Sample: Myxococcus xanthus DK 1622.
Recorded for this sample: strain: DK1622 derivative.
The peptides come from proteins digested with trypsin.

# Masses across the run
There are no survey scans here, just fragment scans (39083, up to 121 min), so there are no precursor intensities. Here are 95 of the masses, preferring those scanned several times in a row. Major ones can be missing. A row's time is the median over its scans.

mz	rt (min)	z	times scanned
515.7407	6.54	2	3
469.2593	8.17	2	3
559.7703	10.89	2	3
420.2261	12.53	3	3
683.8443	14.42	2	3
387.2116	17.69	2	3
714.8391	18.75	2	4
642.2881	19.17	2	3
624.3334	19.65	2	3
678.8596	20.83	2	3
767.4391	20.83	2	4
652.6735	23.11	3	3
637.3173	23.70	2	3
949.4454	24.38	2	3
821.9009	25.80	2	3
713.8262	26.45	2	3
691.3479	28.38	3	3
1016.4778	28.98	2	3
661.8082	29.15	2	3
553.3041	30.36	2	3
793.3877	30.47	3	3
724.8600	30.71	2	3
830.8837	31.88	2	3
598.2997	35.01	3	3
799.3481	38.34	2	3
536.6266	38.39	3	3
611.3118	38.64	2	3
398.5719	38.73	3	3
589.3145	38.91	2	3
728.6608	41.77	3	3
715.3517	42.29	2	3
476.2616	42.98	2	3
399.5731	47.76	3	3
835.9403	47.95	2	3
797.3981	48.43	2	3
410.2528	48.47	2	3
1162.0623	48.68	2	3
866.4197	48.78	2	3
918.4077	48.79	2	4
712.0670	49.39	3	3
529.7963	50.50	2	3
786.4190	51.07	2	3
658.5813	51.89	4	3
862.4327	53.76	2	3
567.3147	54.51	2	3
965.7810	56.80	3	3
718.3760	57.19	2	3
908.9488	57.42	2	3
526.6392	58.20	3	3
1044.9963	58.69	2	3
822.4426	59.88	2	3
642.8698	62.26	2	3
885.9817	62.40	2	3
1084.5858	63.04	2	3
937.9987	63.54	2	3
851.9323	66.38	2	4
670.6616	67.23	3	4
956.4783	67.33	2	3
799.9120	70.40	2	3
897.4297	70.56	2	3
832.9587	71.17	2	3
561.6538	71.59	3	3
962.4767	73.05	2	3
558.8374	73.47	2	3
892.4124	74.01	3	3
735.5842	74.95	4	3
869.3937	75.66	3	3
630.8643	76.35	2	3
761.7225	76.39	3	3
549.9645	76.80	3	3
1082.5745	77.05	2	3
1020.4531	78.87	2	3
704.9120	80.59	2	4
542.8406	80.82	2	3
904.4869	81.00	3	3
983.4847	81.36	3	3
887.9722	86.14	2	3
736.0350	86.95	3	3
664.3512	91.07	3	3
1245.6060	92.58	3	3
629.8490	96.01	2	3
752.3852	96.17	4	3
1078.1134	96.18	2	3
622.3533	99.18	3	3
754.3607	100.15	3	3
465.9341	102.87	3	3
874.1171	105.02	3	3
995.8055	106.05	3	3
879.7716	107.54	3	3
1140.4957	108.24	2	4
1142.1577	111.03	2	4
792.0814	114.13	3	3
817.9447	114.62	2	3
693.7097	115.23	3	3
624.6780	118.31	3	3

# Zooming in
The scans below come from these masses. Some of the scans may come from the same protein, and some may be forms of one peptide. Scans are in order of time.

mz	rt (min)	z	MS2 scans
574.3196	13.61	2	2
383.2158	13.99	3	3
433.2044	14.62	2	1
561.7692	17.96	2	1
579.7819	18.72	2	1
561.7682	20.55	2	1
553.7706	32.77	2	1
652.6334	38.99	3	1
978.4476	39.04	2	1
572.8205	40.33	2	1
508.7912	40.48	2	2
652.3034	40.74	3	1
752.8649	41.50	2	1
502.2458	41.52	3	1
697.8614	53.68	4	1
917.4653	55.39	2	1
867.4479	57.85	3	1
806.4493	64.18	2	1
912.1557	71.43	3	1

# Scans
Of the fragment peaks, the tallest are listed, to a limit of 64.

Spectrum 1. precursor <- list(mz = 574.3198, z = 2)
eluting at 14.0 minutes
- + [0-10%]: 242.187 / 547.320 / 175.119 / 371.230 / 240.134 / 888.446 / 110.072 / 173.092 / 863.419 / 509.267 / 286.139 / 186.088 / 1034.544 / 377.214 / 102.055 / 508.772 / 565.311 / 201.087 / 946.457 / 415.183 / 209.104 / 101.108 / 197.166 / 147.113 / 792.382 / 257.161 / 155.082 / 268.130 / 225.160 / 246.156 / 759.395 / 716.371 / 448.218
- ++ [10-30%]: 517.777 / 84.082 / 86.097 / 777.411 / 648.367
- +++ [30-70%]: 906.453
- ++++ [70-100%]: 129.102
Suggested sequence: IKEETGLTTR (0.99)
Protein: Proline--tRNA ligase (proS, Q1CXV1)
Assignments:
y1+ +R	175.119
y3+ +TT	377.214
y5+ +GL	547.320
y6+ +T	648.367
y7+ +E	777.411
y8+ +E	906.453
y9+ +K	1034.544
y9++	517.777
b2+ +IK	242.187
b3+ +E	371.230
y7-H2O+	759.395
y8-H2O+	888.446
y9-H2O++	508.772
y9-NH3++	509.267
b2-NH3+	225.160
prec-H2O++	565.311
imm. K-NH3	84.082
imm. L/I	86.097
imm. K	101.108
imm. E	102.055

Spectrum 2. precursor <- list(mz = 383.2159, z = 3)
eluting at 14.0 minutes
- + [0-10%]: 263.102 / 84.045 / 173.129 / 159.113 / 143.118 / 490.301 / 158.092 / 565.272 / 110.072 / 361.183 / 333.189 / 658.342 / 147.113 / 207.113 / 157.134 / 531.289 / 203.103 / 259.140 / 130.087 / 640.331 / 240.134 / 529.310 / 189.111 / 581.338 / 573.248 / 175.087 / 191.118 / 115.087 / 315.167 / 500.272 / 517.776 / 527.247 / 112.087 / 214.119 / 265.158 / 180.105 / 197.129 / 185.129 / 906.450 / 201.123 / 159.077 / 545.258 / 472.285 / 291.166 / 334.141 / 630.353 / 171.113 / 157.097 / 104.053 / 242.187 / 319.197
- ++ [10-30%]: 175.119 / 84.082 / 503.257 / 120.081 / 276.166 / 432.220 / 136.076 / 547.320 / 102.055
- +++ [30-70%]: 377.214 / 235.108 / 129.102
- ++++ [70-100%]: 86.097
The same neutral mass as scan 1, at another charge and at about the same time. The peaks in common include scan 1's b2+, y1+, y3+, y5+, y8+ and y9++.
Suggested sequence: IKEETGLTTR (0.99)
Protein: Proline--tRNA ligase (proS, Q1CXV1)
Assignments:
y1+ +R	175.119
y2+ +T	276.166
y3+ +T	377.214
y3++	189.111
y4+ +L	490.301
y5+ +G	547.320
y8+ +EET	906.450
y9++ +K	517.776
b2+ +IK	242.187
b4+ +EE	500.272
b6+ +TG	658.342
y1-NH3+	158.092
y2-NH3+	259.140
y3-H2O++	180.105
y4-H2O+	472.285
y5-H2O+	529.310
y5-H2O++	265.158
y6-H2O+	630.353
b6-H2O+	640.331
internal GL-CO	143.118
internal TG	159.077
internal GL	171.113
internal TT	203.103
imm. E-H2O	84.045
imm. K-NH3	84.082
imm. L/I	86.097
imm. E	102.055
imm. R-NH3	112.087

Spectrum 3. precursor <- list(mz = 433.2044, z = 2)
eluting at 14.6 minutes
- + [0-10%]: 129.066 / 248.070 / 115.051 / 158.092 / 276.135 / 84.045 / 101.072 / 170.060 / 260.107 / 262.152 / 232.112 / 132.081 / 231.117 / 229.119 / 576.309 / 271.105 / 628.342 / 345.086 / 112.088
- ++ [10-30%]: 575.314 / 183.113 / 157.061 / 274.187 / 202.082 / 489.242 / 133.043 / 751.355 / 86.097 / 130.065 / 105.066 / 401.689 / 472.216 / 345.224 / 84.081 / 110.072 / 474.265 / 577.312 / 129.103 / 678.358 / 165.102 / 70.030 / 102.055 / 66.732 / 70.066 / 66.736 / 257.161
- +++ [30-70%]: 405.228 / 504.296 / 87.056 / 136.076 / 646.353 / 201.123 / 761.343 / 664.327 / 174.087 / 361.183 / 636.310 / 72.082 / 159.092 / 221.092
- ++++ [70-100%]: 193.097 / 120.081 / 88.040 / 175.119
Suggested sequence: NSC(cam)VMVR (0.99)
Protein: Proline--tRNA ligase (proS, Q1CXV1)
Assignments:
y1+ +R	175.119
y2+ +V	274.187
y3+ +M	405.228
y4+ +V	504.296
y5+ +C(cam)	664.327
y6+ +S	751.355
b2+ +NS	202.082
y1-NH3+	158.092
y2-NH3+	257.161
b3-NH3+	345.086
a1+	87.056
a2+	174.087
imm. V	72.082
imm. R-NH3	112.088
imm. C(cam)	133.043
Probably mixed in: GYATEAVR [z=2] - b2+ 221.092, y3+ 345.224, y4+ 474.265, y5+ 575.314, y6+ 646.353

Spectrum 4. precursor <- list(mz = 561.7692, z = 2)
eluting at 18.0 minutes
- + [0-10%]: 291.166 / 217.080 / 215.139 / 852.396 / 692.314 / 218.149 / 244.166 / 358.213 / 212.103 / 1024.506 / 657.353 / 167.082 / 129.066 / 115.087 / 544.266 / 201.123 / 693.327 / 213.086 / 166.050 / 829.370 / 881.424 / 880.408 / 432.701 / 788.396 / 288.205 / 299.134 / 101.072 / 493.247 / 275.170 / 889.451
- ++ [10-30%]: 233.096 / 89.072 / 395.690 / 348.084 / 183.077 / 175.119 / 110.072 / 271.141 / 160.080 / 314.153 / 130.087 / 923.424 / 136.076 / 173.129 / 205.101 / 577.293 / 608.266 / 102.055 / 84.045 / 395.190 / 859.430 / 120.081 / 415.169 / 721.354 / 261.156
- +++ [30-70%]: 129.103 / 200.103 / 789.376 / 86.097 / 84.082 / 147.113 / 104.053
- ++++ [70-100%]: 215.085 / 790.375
Suggested sequence: AQAMLDAM(ox)QK (0.99)
Protein: Proline--tRNA ligase (proS, Q1CXV1)
Assignments:
y1+ +K	147.113
y2+ +Q	275.170
y4+ +AM(ox)	493.247
y5+ +D	608.266
y6+ +L	721.354
y7+ +M	852.396
y8+ +A	923.424
b2+ +AQ	200.103
b3+ +A	271.141
y1-H2O+	129.103
y1-NH3+	130.087
y6-CH4SO+	657.353
y7-CH4SO+	788.396
y8-CH4SO+	859.430
b2-NH3+	183.077
imm. Q-NH3	84.045
imm. K-NH3	84.082
imm. L/I	86.097
imm. Q	101.072
imm. M	104.053

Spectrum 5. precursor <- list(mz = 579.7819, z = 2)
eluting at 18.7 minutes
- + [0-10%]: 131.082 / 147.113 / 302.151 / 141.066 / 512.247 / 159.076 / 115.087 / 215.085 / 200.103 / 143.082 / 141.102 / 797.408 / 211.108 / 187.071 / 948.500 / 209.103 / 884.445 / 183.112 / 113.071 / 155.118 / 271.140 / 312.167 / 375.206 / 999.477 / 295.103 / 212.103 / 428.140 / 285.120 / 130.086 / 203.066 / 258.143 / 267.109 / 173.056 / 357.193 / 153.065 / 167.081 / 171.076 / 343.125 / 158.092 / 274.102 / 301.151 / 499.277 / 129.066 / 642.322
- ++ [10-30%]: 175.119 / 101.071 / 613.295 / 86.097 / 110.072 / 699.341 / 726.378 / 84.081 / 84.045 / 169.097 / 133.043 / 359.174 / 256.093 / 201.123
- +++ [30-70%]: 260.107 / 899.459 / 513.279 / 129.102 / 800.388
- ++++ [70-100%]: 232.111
Suggested sequence: C(cam)VVTGEPSPGR (0.99)
Protein: Proline--tRNA ligase (proS, Q1CXV1)
Assignments:
y1+ +R	175.119
y5+	513.279
y6+ +E	642.322
y7+ +G	699.341
y8+ +T	800.388
y9+ +V	899.459
b2+ +C(cam)V	260.107
b3+ +V	359.174
y1-NH3+	158.092
y3-NH3+	312.167
a1+	133.043
a2+	232.111
internal VT-H2O	183.112
internal GE	187.071
internal VT	201.123
internal VTG	258.143
imm. E-H2O	84.045
Probably mixed in: GTDSAITYSSR [z=2] - b2+ 159.076, b3+ 274.102, y4+ 512.247, y5+ 613.295, y6+ 726.378, y8+ 884.445, y9+ 999.477

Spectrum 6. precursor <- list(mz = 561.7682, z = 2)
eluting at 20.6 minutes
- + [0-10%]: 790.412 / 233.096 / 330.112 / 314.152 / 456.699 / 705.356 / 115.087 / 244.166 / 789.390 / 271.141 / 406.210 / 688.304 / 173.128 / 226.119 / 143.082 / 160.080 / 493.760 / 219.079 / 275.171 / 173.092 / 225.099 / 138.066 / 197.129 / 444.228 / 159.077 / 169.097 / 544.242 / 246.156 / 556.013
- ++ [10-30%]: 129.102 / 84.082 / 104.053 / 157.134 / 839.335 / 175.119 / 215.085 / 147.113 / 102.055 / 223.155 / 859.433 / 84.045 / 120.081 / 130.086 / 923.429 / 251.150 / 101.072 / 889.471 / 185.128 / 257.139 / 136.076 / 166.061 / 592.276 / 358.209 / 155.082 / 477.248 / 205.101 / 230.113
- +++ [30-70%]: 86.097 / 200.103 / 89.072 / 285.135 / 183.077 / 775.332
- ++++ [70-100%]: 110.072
Same precursor as scan 4, but 3 min later. A modification may sit on another residue here, which would move the fragments between the two sites. Recurring here: scan 4's b2+, b3+, y1+, y2+ and y8+.
Suggested sequence: AQAM(ox)LDAMQK (0.99)
Protein: Proline--tRNA ligase (proS, Q1CXV1)
Assignments:
y1+ +K	147.113
y2+ +Q	275.171
y3+ +M	406.210
y4+ +A	477.248
y5+ +D	592.276
y6+ +L	705.356
y8+ +AM(ox)	923.429
b2+ +AQ	200.103
b3+ +A	271.141
y1-H2O+	129.102
y1-NH3+	130.086
y8-CH4SO+	859.433
b2-NH3+	183.077
imm. Q-NH3	84.045
imm. K-NH3	84.082
imm. L/I	86.097
imm. Q	101.072
imm. M	104.053

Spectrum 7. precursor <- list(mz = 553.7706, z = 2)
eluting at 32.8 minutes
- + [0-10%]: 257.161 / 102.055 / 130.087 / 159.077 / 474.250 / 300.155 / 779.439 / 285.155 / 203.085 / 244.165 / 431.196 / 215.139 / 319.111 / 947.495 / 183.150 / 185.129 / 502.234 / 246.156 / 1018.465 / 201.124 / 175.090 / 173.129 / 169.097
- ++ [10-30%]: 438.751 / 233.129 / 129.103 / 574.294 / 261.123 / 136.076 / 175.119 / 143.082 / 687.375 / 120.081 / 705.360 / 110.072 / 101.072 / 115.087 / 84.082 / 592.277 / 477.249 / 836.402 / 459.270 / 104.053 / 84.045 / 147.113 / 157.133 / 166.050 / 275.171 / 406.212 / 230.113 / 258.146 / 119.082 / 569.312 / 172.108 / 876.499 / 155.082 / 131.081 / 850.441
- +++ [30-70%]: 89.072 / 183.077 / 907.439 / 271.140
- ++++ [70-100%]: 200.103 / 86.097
Compared with scan 6, the neutral mass is about 16.00 Da lighter. Shared peaks include scan 6's b2+, b3+, y1+, y2+, y3+, y4+, y5+ and y6+. Moved by the same mass: scan 6's y8+ to 907.439.
Suggested sequence: AQAMLDAMQK (0.99)
Protein: Proline--tRNA ligase (proS, Q1CXV1)
Assignments:
y1+ +K	147.113
y2+ +Q	275.171
y3+ +M	406.212
y4+ +A	477.249
y5+ +D	592.277
y6+ +L	705.360
y7+ +M	836.402
y8+ +A	907.439
b2+ +AQ	200.103
b3+ +A	271.140
y1-H2O+	129.103
y1-NH3+	130.087
y2-H2O+	257.161
y2-NH3+	258.146
y9-NH3+	1018.465
b2-NH3+	183.077
a2+	172.108
internal AM-CO	175.090
internal AM	203.085
internal LDA	300.155
internal AMLD	431.196
imm. Q-NH3	84.045
imm. K-NH3	84.082
imm. L/I	86.097
imm. Q	101.072
imm. M	104.053

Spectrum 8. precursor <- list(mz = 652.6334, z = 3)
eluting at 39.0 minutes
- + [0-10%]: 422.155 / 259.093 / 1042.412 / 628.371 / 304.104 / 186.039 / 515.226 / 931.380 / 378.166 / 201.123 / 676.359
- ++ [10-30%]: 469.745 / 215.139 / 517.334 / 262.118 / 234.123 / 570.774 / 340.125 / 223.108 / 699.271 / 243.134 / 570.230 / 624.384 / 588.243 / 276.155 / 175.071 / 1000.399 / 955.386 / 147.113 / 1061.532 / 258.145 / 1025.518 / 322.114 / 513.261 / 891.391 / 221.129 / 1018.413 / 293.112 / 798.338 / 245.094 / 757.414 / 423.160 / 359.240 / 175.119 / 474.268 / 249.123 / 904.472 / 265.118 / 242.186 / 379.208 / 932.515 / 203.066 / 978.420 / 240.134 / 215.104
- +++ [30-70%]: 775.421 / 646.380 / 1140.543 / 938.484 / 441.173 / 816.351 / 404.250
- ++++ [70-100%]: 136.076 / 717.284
Suggested sequence: DSHTFEVN(deam)SYEELKEK (0.99)
Protein: Proline--tRNA ligase (proS, Q1CXV1)
Assignments:
y1+ +K	147.113
y2+ +E	276.155
y3+ +K	404.250
y4+ +L	517.334
y5+ +E	646.380
y6+ +E	775.421
y7+ +Y	938.484
y7++	469.745
y8+ +S	1025.518
y8++	513.261
y9+ +N(deam)	1140.543
y9++	570.774
b2+ +DS	203.066
b3+ +H	340.125
b4+ +T	441.173
b5+ +F	588.243
b6+ +E	717.284
b7+ +V	816.351
b8+ +N(deam)	931.380
b9+ +S	1018.413
y2-H2O+	258.145
y5-H2O+	628.371
y6-H2O+	757.414
y6-H2O++	379.208
b3-H2O+	322.114
b4-H2O+	423.160
b5-H2O+	570.230
b6-H2O+	699.271
b7-H2O+	798.338
b9-H2O+	1000.399
a2+	175.071
internal VN(deam)	215.104
internal EL-CO	215.139
internal TF-CO	221.129
internal LK	242.186
internal EL	243.134
internal TF	249.123
internal EE	259.093
internal YE-CO	265.118
internal YE	293.112
internal TFE	378.166
internal YEE	422.155
internal HTFE	515.226
imm. Y	136.076

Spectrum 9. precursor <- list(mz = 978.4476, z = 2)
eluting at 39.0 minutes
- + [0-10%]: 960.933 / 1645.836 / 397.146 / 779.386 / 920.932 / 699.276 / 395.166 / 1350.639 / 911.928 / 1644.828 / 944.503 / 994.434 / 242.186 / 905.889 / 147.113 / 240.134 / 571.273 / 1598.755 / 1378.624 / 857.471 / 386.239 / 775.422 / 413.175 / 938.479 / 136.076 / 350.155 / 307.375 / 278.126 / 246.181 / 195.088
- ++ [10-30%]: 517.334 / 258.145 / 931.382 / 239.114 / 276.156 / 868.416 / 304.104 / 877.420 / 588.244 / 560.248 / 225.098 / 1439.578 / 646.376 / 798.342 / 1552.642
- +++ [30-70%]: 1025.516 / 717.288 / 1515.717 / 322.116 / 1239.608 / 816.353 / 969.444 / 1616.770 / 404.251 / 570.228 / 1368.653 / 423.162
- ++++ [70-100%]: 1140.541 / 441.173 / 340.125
Same neutral mass as scan 8, in a different charge state and at about the same time. Shared peaks include scan 8's y2+, y3+, y4+, y5+, y6+, y7+, y8+ and y9+.
Suggested sequence: DSHTFEVN(deam)SYEELKEK (0.99)
Protein: Proline--tRNA ligase (proS, Q1CXV1)
Assignments:
y1+ +K	147.113
y2+ +E	276.156
y3+ +K	404.251
y4+ +L	517.334
y5+ +E	646.376
y6+ +E	775.422
y7+ +Y	938.479
y8+ +S	1025.516
y9+ +N(deam)	1140.541
y10+ +V	1239.608
y11+ +E	1368.653
y12+ +F	1515.717
y13+ +T	1616.770
y14++ +H	877.420
y15++ +S	920.932
b3+ +DSH	340.125
b4+ +T	441.173
b5+ +F	588.244
b6+ +E	717.288
b7+ +V	816.353
b8+ +N(deam)	931.382
b13+	1552.642
y2-H2O+	258.145
y3-H2O+	386.239
y11-H2O+	1350.639
y13-H2O+	1598.755
y14-H2O++	868.416
y15-H2O++	911.928
b3-H2O+	322.116
b4-H2O+	423.162
b5-H2O+	570.228
b6-H2O+	699.276
b7-H2O+	798.342
a4+	413.175
a5+	560.248
prec-H2O++	969.444
internal SH	225.098
internal HT	239.114
internal LK	242.186
imm. Y	136.076

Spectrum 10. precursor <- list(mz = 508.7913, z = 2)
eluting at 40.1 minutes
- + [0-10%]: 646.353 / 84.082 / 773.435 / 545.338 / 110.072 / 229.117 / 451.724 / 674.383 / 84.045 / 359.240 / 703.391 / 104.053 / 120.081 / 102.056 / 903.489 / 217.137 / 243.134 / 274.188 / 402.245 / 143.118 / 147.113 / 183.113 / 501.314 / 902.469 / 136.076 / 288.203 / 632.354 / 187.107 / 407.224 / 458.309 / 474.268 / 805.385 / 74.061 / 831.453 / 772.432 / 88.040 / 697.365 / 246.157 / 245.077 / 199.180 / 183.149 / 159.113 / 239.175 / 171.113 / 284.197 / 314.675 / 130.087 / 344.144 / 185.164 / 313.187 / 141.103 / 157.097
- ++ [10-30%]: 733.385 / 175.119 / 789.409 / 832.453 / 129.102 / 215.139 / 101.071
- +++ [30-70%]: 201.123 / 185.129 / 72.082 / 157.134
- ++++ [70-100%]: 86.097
Suggested sequence: LAVSTADLAR (0.99)
Protein: Aspartate ammonia-lyase (MXAN_3401, Q1D6X5)
Assignments:
y1+ +R	175.119
y2+ +A	246.157
y3+ +L	359.240
y4+ +D	474.268
y6+ +TA	646.353
y7+ +S	733.385
y8+ +V	832.453
y9+ +A	903.489
b2+ +LA	185.129
b3+ +V	284.197
y6-H2O++	314.675
a2+	157.134
internal AV-CO	143.118
internal VS-CO	159.113
internal AV	171.113
internal VS	187.107
internal DL-CO	201.123
internal DL	229.117
imm. V	72.082
imm. T	74.061
imm. L/I	86.097
imm. D	88.040

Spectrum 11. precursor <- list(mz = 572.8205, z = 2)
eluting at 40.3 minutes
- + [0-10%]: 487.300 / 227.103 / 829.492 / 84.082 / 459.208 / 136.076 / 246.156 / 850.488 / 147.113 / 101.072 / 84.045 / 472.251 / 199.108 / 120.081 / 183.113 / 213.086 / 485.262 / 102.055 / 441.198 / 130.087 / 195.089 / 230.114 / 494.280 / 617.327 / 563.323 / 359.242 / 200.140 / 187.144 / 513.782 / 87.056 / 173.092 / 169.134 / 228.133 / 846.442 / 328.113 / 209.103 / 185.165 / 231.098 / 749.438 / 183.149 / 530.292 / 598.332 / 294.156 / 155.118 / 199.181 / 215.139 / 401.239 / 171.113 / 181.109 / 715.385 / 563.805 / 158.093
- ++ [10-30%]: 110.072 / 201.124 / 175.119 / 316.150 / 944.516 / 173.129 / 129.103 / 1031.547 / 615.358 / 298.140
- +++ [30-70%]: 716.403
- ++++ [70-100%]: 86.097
Suggested sequence: LSDLTQQLAR (0.99)
Protein: Aspartate ammonia-lyase (MXAN_3401, Q1D6X5)
Assignments:
y1+ +R	175.119
y2+ +A	246.156
y3+ +L	359.242
y4+ +Q	487.300
y5+ +Q	615.358
y6+ +T	716.403
y7+ +L	829.492
y8+ +D	944.516
y9+ +S	1031.547
b2+ +LS	201.124
b3+ +D	316.150
y1-NH3+	158.093
y5-NH3+	598.332
b2-H2O+	183.113
b3-H2O+	298.140
a2+	173.129
internal LT-CO	187.144
internal LT	215.139
internal TQ	230.114
imm. Q-NH3	84.045
imm. L/I	86.097
imm. Q	101.072

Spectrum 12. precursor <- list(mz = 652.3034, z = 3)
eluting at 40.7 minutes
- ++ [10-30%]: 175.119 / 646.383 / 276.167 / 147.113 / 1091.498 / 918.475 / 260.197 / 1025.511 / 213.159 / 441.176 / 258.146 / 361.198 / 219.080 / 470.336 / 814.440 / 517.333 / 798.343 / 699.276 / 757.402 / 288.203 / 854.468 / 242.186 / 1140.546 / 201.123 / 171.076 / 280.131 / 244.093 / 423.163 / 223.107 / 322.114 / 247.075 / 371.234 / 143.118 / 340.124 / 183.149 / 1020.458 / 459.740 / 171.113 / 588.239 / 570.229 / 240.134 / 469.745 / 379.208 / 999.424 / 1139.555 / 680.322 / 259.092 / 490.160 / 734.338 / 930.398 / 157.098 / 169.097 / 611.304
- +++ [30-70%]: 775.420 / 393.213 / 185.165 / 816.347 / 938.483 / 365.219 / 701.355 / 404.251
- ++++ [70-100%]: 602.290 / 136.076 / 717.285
Against scan 8, the neutral mass is about 0.99 Da lighter. The peaks in common include scan 8's y1+, y3+, y4+, y5+, y6+, y7+, y7++ and y8+. Shifted by that mass: that scan's b8+ to 930.398, y9+ to 1139.555.
Suggested sequence: DSHTFEVNSYEELKEK (0.99)
Protein: Proline--tRNA ligase (proS, Q1CXV1)
Assignments:
y1+ +K	147.113
y3+ +KE	404.251
y4+ +L	517.333
y5+ +E	646.383
y6+ +E	775.420
y7+ +Y	938.483
y7++	469.745
y8+ +S	1025.511
y9+ +N	1139.555
b3+ +DSH	340.124
b4+ +T	441.176
b5+ +F	588.239
b6+ +E	717.285
b7+ +V	816.347
b8+ +N	930.398
y2-H2O+	258.146
y6-H2O+	757.402
y6-H2O++	379.208
y10-NH3++	611.304
b3-H2O+	322.114
b4-H2O+	423.163
b5-H2O+	570.229
b6-H2O+	699.276
b7-H2O+	798.343
b9-H2O+	999.424
internal LK	242.186
internal EE	259.092
imm. Y	136.076

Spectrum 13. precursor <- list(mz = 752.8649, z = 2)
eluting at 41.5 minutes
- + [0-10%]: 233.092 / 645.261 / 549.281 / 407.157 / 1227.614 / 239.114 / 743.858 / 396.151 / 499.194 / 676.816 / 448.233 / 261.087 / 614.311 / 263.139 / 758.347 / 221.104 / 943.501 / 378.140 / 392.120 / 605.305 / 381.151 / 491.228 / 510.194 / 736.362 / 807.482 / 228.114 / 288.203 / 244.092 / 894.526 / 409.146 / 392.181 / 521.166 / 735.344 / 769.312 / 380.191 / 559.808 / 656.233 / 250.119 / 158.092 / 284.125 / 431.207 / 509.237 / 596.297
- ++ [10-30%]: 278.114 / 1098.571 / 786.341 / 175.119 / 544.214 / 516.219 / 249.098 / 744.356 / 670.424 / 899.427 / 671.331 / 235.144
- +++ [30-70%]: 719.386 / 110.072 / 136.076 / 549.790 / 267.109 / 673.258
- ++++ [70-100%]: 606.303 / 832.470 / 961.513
Suggested sequence: YNEHELIGTC(cam)LR (0.99)
Protein: Proline--tRNA ligase (proS, Q1CXV1)
Assignments:
y1+ +R	175.119
y2+ +L	288.203
y3+ +C(cam)	448.233
y4+ +T	549.281
y5+ +G	606.303
y6+ +I	719.386
y7+ +L	832.470
y8+ +E	961.513
y9+ +H	1098.571
y9++	549.790
y10+ +E	1227.614
y10++	614.311
y11++ +N	671.331
b2+ +YN	278.114
b3+ +E	407.157
b4+ +H	544.214
b5+ +E	673.258
b6+ +L	786.341
b7+ +I	899.427
y1-NH3+	158.092
y3-NH3+	431.207
y8-H2O+	943.501
y10-H2O++	605.305
b2-NH3+	261.087
b5-NH3+	656.233
b6-NH3+	769.312
a2+	250.119
a4+	516.219
a5+	645.261
a6+	758.347
prec-H2O++	743.858
prec-NH3++	744.356
internal EH-CO	239.114
internal NE	244.092
internal EH-H2O	249.098
internal EH	267.109
internal EHE-H2O	378.140
internal HEL	380.191
internal NEH	381.151
internal EHE	396.151
internal EHEL	509.237
internal NEHE	510.194
imm. H	110.072
imm. Y	136.076

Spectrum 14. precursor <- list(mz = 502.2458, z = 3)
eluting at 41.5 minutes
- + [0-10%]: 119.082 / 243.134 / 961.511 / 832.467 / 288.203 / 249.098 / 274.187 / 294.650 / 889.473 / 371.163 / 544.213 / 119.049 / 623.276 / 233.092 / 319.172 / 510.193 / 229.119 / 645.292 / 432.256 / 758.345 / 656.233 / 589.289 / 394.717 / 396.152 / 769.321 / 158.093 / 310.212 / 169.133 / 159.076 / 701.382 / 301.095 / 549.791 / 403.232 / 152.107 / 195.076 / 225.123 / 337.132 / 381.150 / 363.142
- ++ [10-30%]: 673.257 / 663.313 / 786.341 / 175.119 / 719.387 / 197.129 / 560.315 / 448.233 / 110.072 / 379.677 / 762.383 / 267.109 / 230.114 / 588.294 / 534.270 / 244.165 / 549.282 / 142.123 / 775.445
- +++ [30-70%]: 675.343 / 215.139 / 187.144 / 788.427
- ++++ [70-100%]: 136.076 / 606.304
The same neutral mass as scan 13, at another charge and at about the same time. Shared peaks include that scan's y2+, y3+, y4+, y5+, y6+, y7+, y8+ and y9++.
Suggested sequence: YNEHELIGTC(cam)LR (0.99)
Protein: Proline--tRNA ligase (proS, Q1CXV1)
Assignments:
y1+ +R	175.119
y2+ +L	288.203
y3+ +C(cam)	448.233
y4+ +T	549.282
y5+ +G	606.304
y6+ +I	719.387
y7+ +L	832.467
y8+ +E	961.511
y9++ +H	549.791
b4+	544.213
b5+ +E	673.257
b5++	337.132
b6+ +L	786.341
y1-NH3+	158.093
y5-H2O+	588.294
y5-H2O++	294.650
y6-H2O+	701.382
b5-NH3+	656.233
b6-NH3+	769.321
a6+	758.345
internal GT	159.076
internal EH-H2O	249.098
internal EH	267.109
internal NEH-H2O	363.142
internal NEH	381.150
internal EHE	396.152
internal NEHE	510.193
imm. H	110.072
imm. Y	136.076
Probably mixed in: ELVEMEVR [z=2] - b2+ 243.134, y2+ 274.187, y3+ 403.232, y4+ 534.270, y5+ 663.313, y6+ 762.383

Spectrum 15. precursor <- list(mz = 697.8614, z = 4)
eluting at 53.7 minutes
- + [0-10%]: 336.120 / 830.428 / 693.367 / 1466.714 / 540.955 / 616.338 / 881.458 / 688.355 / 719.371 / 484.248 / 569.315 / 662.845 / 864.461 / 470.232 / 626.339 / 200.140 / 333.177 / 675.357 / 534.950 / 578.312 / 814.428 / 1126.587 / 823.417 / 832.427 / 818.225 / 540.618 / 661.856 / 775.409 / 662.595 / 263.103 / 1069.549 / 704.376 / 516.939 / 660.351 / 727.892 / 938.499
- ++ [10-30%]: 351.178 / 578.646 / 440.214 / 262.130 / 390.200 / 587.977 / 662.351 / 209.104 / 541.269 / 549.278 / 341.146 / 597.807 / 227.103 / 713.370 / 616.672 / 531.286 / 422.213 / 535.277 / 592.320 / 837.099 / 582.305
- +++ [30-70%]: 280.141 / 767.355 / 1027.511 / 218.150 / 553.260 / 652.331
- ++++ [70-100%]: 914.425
Suggested sequence: no reliable match

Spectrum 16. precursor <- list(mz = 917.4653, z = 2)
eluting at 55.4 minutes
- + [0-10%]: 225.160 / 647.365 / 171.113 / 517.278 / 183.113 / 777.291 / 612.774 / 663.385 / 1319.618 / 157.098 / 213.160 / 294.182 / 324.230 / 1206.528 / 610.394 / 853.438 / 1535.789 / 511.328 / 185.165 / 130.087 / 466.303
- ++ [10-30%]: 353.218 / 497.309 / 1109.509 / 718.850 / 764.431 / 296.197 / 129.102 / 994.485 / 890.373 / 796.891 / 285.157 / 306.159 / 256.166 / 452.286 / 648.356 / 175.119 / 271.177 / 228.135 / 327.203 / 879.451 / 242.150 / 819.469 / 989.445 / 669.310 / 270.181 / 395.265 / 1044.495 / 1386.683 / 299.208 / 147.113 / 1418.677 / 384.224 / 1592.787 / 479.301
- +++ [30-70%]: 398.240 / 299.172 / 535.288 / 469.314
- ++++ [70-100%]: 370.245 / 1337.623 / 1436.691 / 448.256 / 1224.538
Suggested sequence: AGLGVVLDDDDTKSPGFK (0.99)
Protein: Proline--tRNA ligase (proS, Q1CXV1)
Assignments:
y1+ +K	147.113
y2+ +F	294.182
y4+ +PG	448.256
y5+ +S	535.288
y6+ +K	663.385
y7+ +T	764.431
y8+ +D	879.451
y9+ +D	994.485
y10+ +D	1109.509
y11+ +D	1224.538
y11++	612.774
y12+ +L	1337.623
y12++	669.310
y13+ +V	1436.691
y13++	718.850
y15+ +GV	1592.787
y15++	796.891
y16++ +L	853.438
b3+ +AGL	242.150
b4+ +G	299.172
b5+ +V	398.240
b6+ +V	497.309
b7+ +L	610.394
b14+	1386.683
y1-H2O+	129.102
y1-NH3+	130.087
y5-H2O+	517.278
y11-H2O+	1206.528
y12-H2O+	1319.618
y13-H2O+	1418.677
b6-H2O+	479.301
a4+	271.177
a5+	370.245
a6+	469.314
internal GV	157.098
internal GL	171.113
internal VL-CO	185.165
internal VL	213.160
internal GLG	228.135
internal GVV	256.166
internal LGV	270.181
internal GLGV	327.203

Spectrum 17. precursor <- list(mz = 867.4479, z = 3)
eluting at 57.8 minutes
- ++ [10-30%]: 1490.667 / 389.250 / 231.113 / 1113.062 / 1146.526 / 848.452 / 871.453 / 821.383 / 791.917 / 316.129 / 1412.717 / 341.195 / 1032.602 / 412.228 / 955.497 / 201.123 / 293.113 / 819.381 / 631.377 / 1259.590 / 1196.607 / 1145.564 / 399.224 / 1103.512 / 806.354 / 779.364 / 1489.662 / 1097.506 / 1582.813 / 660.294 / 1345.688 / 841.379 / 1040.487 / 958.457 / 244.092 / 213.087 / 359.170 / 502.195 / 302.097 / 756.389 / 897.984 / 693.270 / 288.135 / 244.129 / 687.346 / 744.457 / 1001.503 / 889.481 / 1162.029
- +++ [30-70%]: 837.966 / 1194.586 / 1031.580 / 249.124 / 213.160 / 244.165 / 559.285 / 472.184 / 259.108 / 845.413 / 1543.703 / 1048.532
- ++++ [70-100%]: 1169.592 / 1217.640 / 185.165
Suggested sequence: VLYEDADVIAVDKPAGVSAQPTEGR (0.99)
Protein: Pseudouridine synthase (MXAN_1421, Q1DCE5)
Assignments:
y5+	559.285
y6+ +Q	687.346
y8+ +SA	845.413
y10+ +GV	1001.503
y12+ +PA	1169.592
y14+ +DK	1412.717
y15++ +V	756.389
y16+ +A	1582.813
y16++	791.917
y17++ +I	848.452
y18++ +V	897.984
y19++ +D	955.497
y21++ +DA	1048.532
y22++ +E	1113.062
y23++ +Y	1194.586
b2+ +VL	213.160
b7+	806.354
y18-NH3++	889.481
a2+	185.165
internal GVS	244.129
internal DAD	302.097
internal ADVI	399.224

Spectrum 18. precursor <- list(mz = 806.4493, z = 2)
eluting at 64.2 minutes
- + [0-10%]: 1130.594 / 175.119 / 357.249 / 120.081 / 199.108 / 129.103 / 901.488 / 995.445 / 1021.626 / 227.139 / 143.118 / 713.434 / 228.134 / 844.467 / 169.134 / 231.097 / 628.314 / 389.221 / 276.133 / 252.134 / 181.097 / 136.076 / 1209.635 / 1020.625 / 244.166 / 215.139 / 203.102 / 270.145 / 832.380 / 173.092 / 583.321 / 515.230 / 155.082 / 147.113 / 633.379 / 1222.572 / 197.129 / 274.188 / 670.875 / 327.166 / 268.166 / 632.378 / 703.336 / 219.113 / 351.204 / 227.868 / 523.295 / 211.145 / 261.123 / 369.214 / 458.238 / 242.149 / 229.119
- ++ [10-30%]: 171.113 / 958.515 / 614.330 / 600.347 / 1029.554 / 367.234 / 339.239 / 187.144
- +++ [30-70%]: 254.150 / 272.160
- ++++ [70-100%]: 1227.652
Suggested sequence: VATIPTAGGMLPTQVR (0.99)
Protein: Aspartate ammonia-lyase (MXAN_3401, Q1D6X5)
Assignments:
y1+ +R	175.119
y2+ +V	274.188
y5+ +PTQ	600.347
y6+ +L	713.434
y7+ +M	844.467
y8+ +G	901.488
y9+ +G	958.515
y10+ +A	1029.554
y11+ +T	1130.594
y12+ +P	1227.652
y12++	614.330
y13++ +I	670.875
b2+ +VA	171.113
b3+ +T	272.160
y5-NH3+	583.321
y12-H2O+	1209.635
b3-H2O+	254.150
b4-H2O+	367.234
a2+	143.118
a3+	244.166
internal AT-H2O	155.082
internal AT	173.092
internal PT-H2O	181.097
internal TI-CO	187.144
internal TI-H2O	197.129
internal PT	199.108
internal IP	211.145
internal TI	215.139
internal QV	228.134
internal PTA-H2O	252.134
internal PTA	270.145
internal PTQ	327.166
internal PTAGGM	515.230

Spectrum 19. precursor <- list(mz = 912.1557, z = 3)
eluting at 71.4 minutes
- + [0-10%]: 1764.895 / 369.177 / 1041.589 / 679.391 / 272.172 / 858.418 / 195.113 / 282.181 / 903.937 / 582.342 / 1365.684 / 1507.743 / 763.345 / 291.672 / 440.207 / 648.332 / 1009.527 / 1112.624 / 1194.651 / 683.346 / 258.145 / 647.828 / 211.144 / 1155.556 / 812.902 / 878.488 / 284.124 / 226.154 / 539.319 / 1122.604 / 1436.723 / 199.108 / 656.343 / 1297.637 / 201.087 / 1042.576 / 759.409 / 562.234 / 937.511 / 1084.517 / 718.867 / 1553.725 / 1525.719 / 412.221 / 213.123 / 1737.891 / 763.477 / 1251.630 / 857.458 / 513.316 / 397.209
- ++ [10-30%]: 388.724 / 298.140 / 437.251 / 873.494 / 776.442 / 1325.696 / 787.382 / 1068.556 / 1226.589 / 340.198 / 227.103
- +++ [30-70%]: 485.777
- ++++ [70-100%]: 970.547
Suggested sequence: SAVPIAPKPDFAMPEAAAPPPPPAAAPR (0.90)
Protein: Aspartate ammonia-lyase (MXAN_3401, Q1D6X5)
Assignments:
y2+ +PR	272.172
y6+	582.342
y6++	291.672
y7+ +P	679.391
y7++	340.198
y8+ +P	776.442
y8++	388.724
y9+ +P	873.494
y9++	437.251
y10+ +P	970.547
y10++	485.777
y11+ +A	1041.589
y12+ +A	1112.624
b3+ +SAV	258.145
b6+ +PIA	539.319
b12+	1194.651
b13+ +M	1325.696
b18+	1764.895
y8-NH3+	759.409
b22-NH3++	1068.556
internal PP	195.113
internal PE-CO	199.108
internal PI	211.144
internal PK	226.154
internal PE	227.103
internal PIA	282.181
internal PEA	298.140
internal PEAA	369.177
internal PDFAM	562.234
internal PKPDFA	656.343
Probably mixed in: EAVC(cam)NELMDHLQIPR [z=2] - b2+ 201.087, y4+ 513.316, y7+ 878.488, y8+ 1009.527, y9+ 1122.604, y12+ 1525.719

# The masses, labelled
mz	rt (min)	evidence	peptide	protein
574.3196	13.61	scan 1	IKEETGLTTR	proS
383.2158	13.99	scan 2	IKEETGLTTR	proS
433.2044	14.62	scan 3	NSC(cam)VMVR	proS
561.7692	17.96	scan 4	AQAMLDAM(ox)QK	proS
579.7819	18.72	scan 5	C(cam)VVTGEPSPGR	proS
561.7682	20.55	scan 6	AQAM(ox)LDAMQK	proS
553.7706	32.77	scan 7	AQAMLDAMQK	proS
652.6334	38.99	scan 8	DSHTFEVN(deam)SYEELKEK	proS
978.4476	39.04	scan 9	DSHTFEVN(deam)SYEELKEK	proS
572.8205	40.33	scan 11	LSDLTQQLAR	Aspartate ammonia-lyase (Q1D6X5)
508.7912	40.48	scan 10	LAVSTADLAR	Aspartate ammonia-lyase (Q1D6X5)
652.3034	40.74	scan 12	DSHTFEVNSYEELKEK	proS
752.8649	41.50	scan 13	YNEHELIGTC(cam)LR	proS
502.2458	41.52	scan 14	YNEHELIGTC(cam)LR	proS
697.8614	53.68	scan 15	not assigned	-
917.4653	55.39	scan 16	AGLGVVLDDDDTKSPGFK	proS
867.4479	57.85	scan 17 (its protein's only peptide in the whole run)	VLYEDADVIAVDKPAGVSAQPTEGR	Pseudouridine synthase (Q1DCE5) (rests on one peptide)
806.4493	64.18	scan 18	VATIPTAGGMLPTQVR	Aspartate ammonia-lyase (Q1D6X5)
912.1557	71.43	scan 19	SAVPIAPKPDFAMPEAAAPPPPPAAAPR	Aspartate ammonia-lyase (Q1D6X5)

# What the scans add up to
- Scans 1, 2, 3, 4, 5, 6, 7, 8, 9, 12, 13, 14 and 16: 7 peptides of Proline--tRNA ligase (proS, Q1CXV1). These scans cover residues 325-354, 365-371, 389-398, 409-424, 444-453 and 466-476 of its 483 residues.
- Scans 10, 11, 18 and 19: 4 peptides of Aspartate ammonia-lyase (MXAN_3401, Q1D6X5). These scans cover residues 23-38, 95-104, 257-266 and 337-364 of its 737 residues.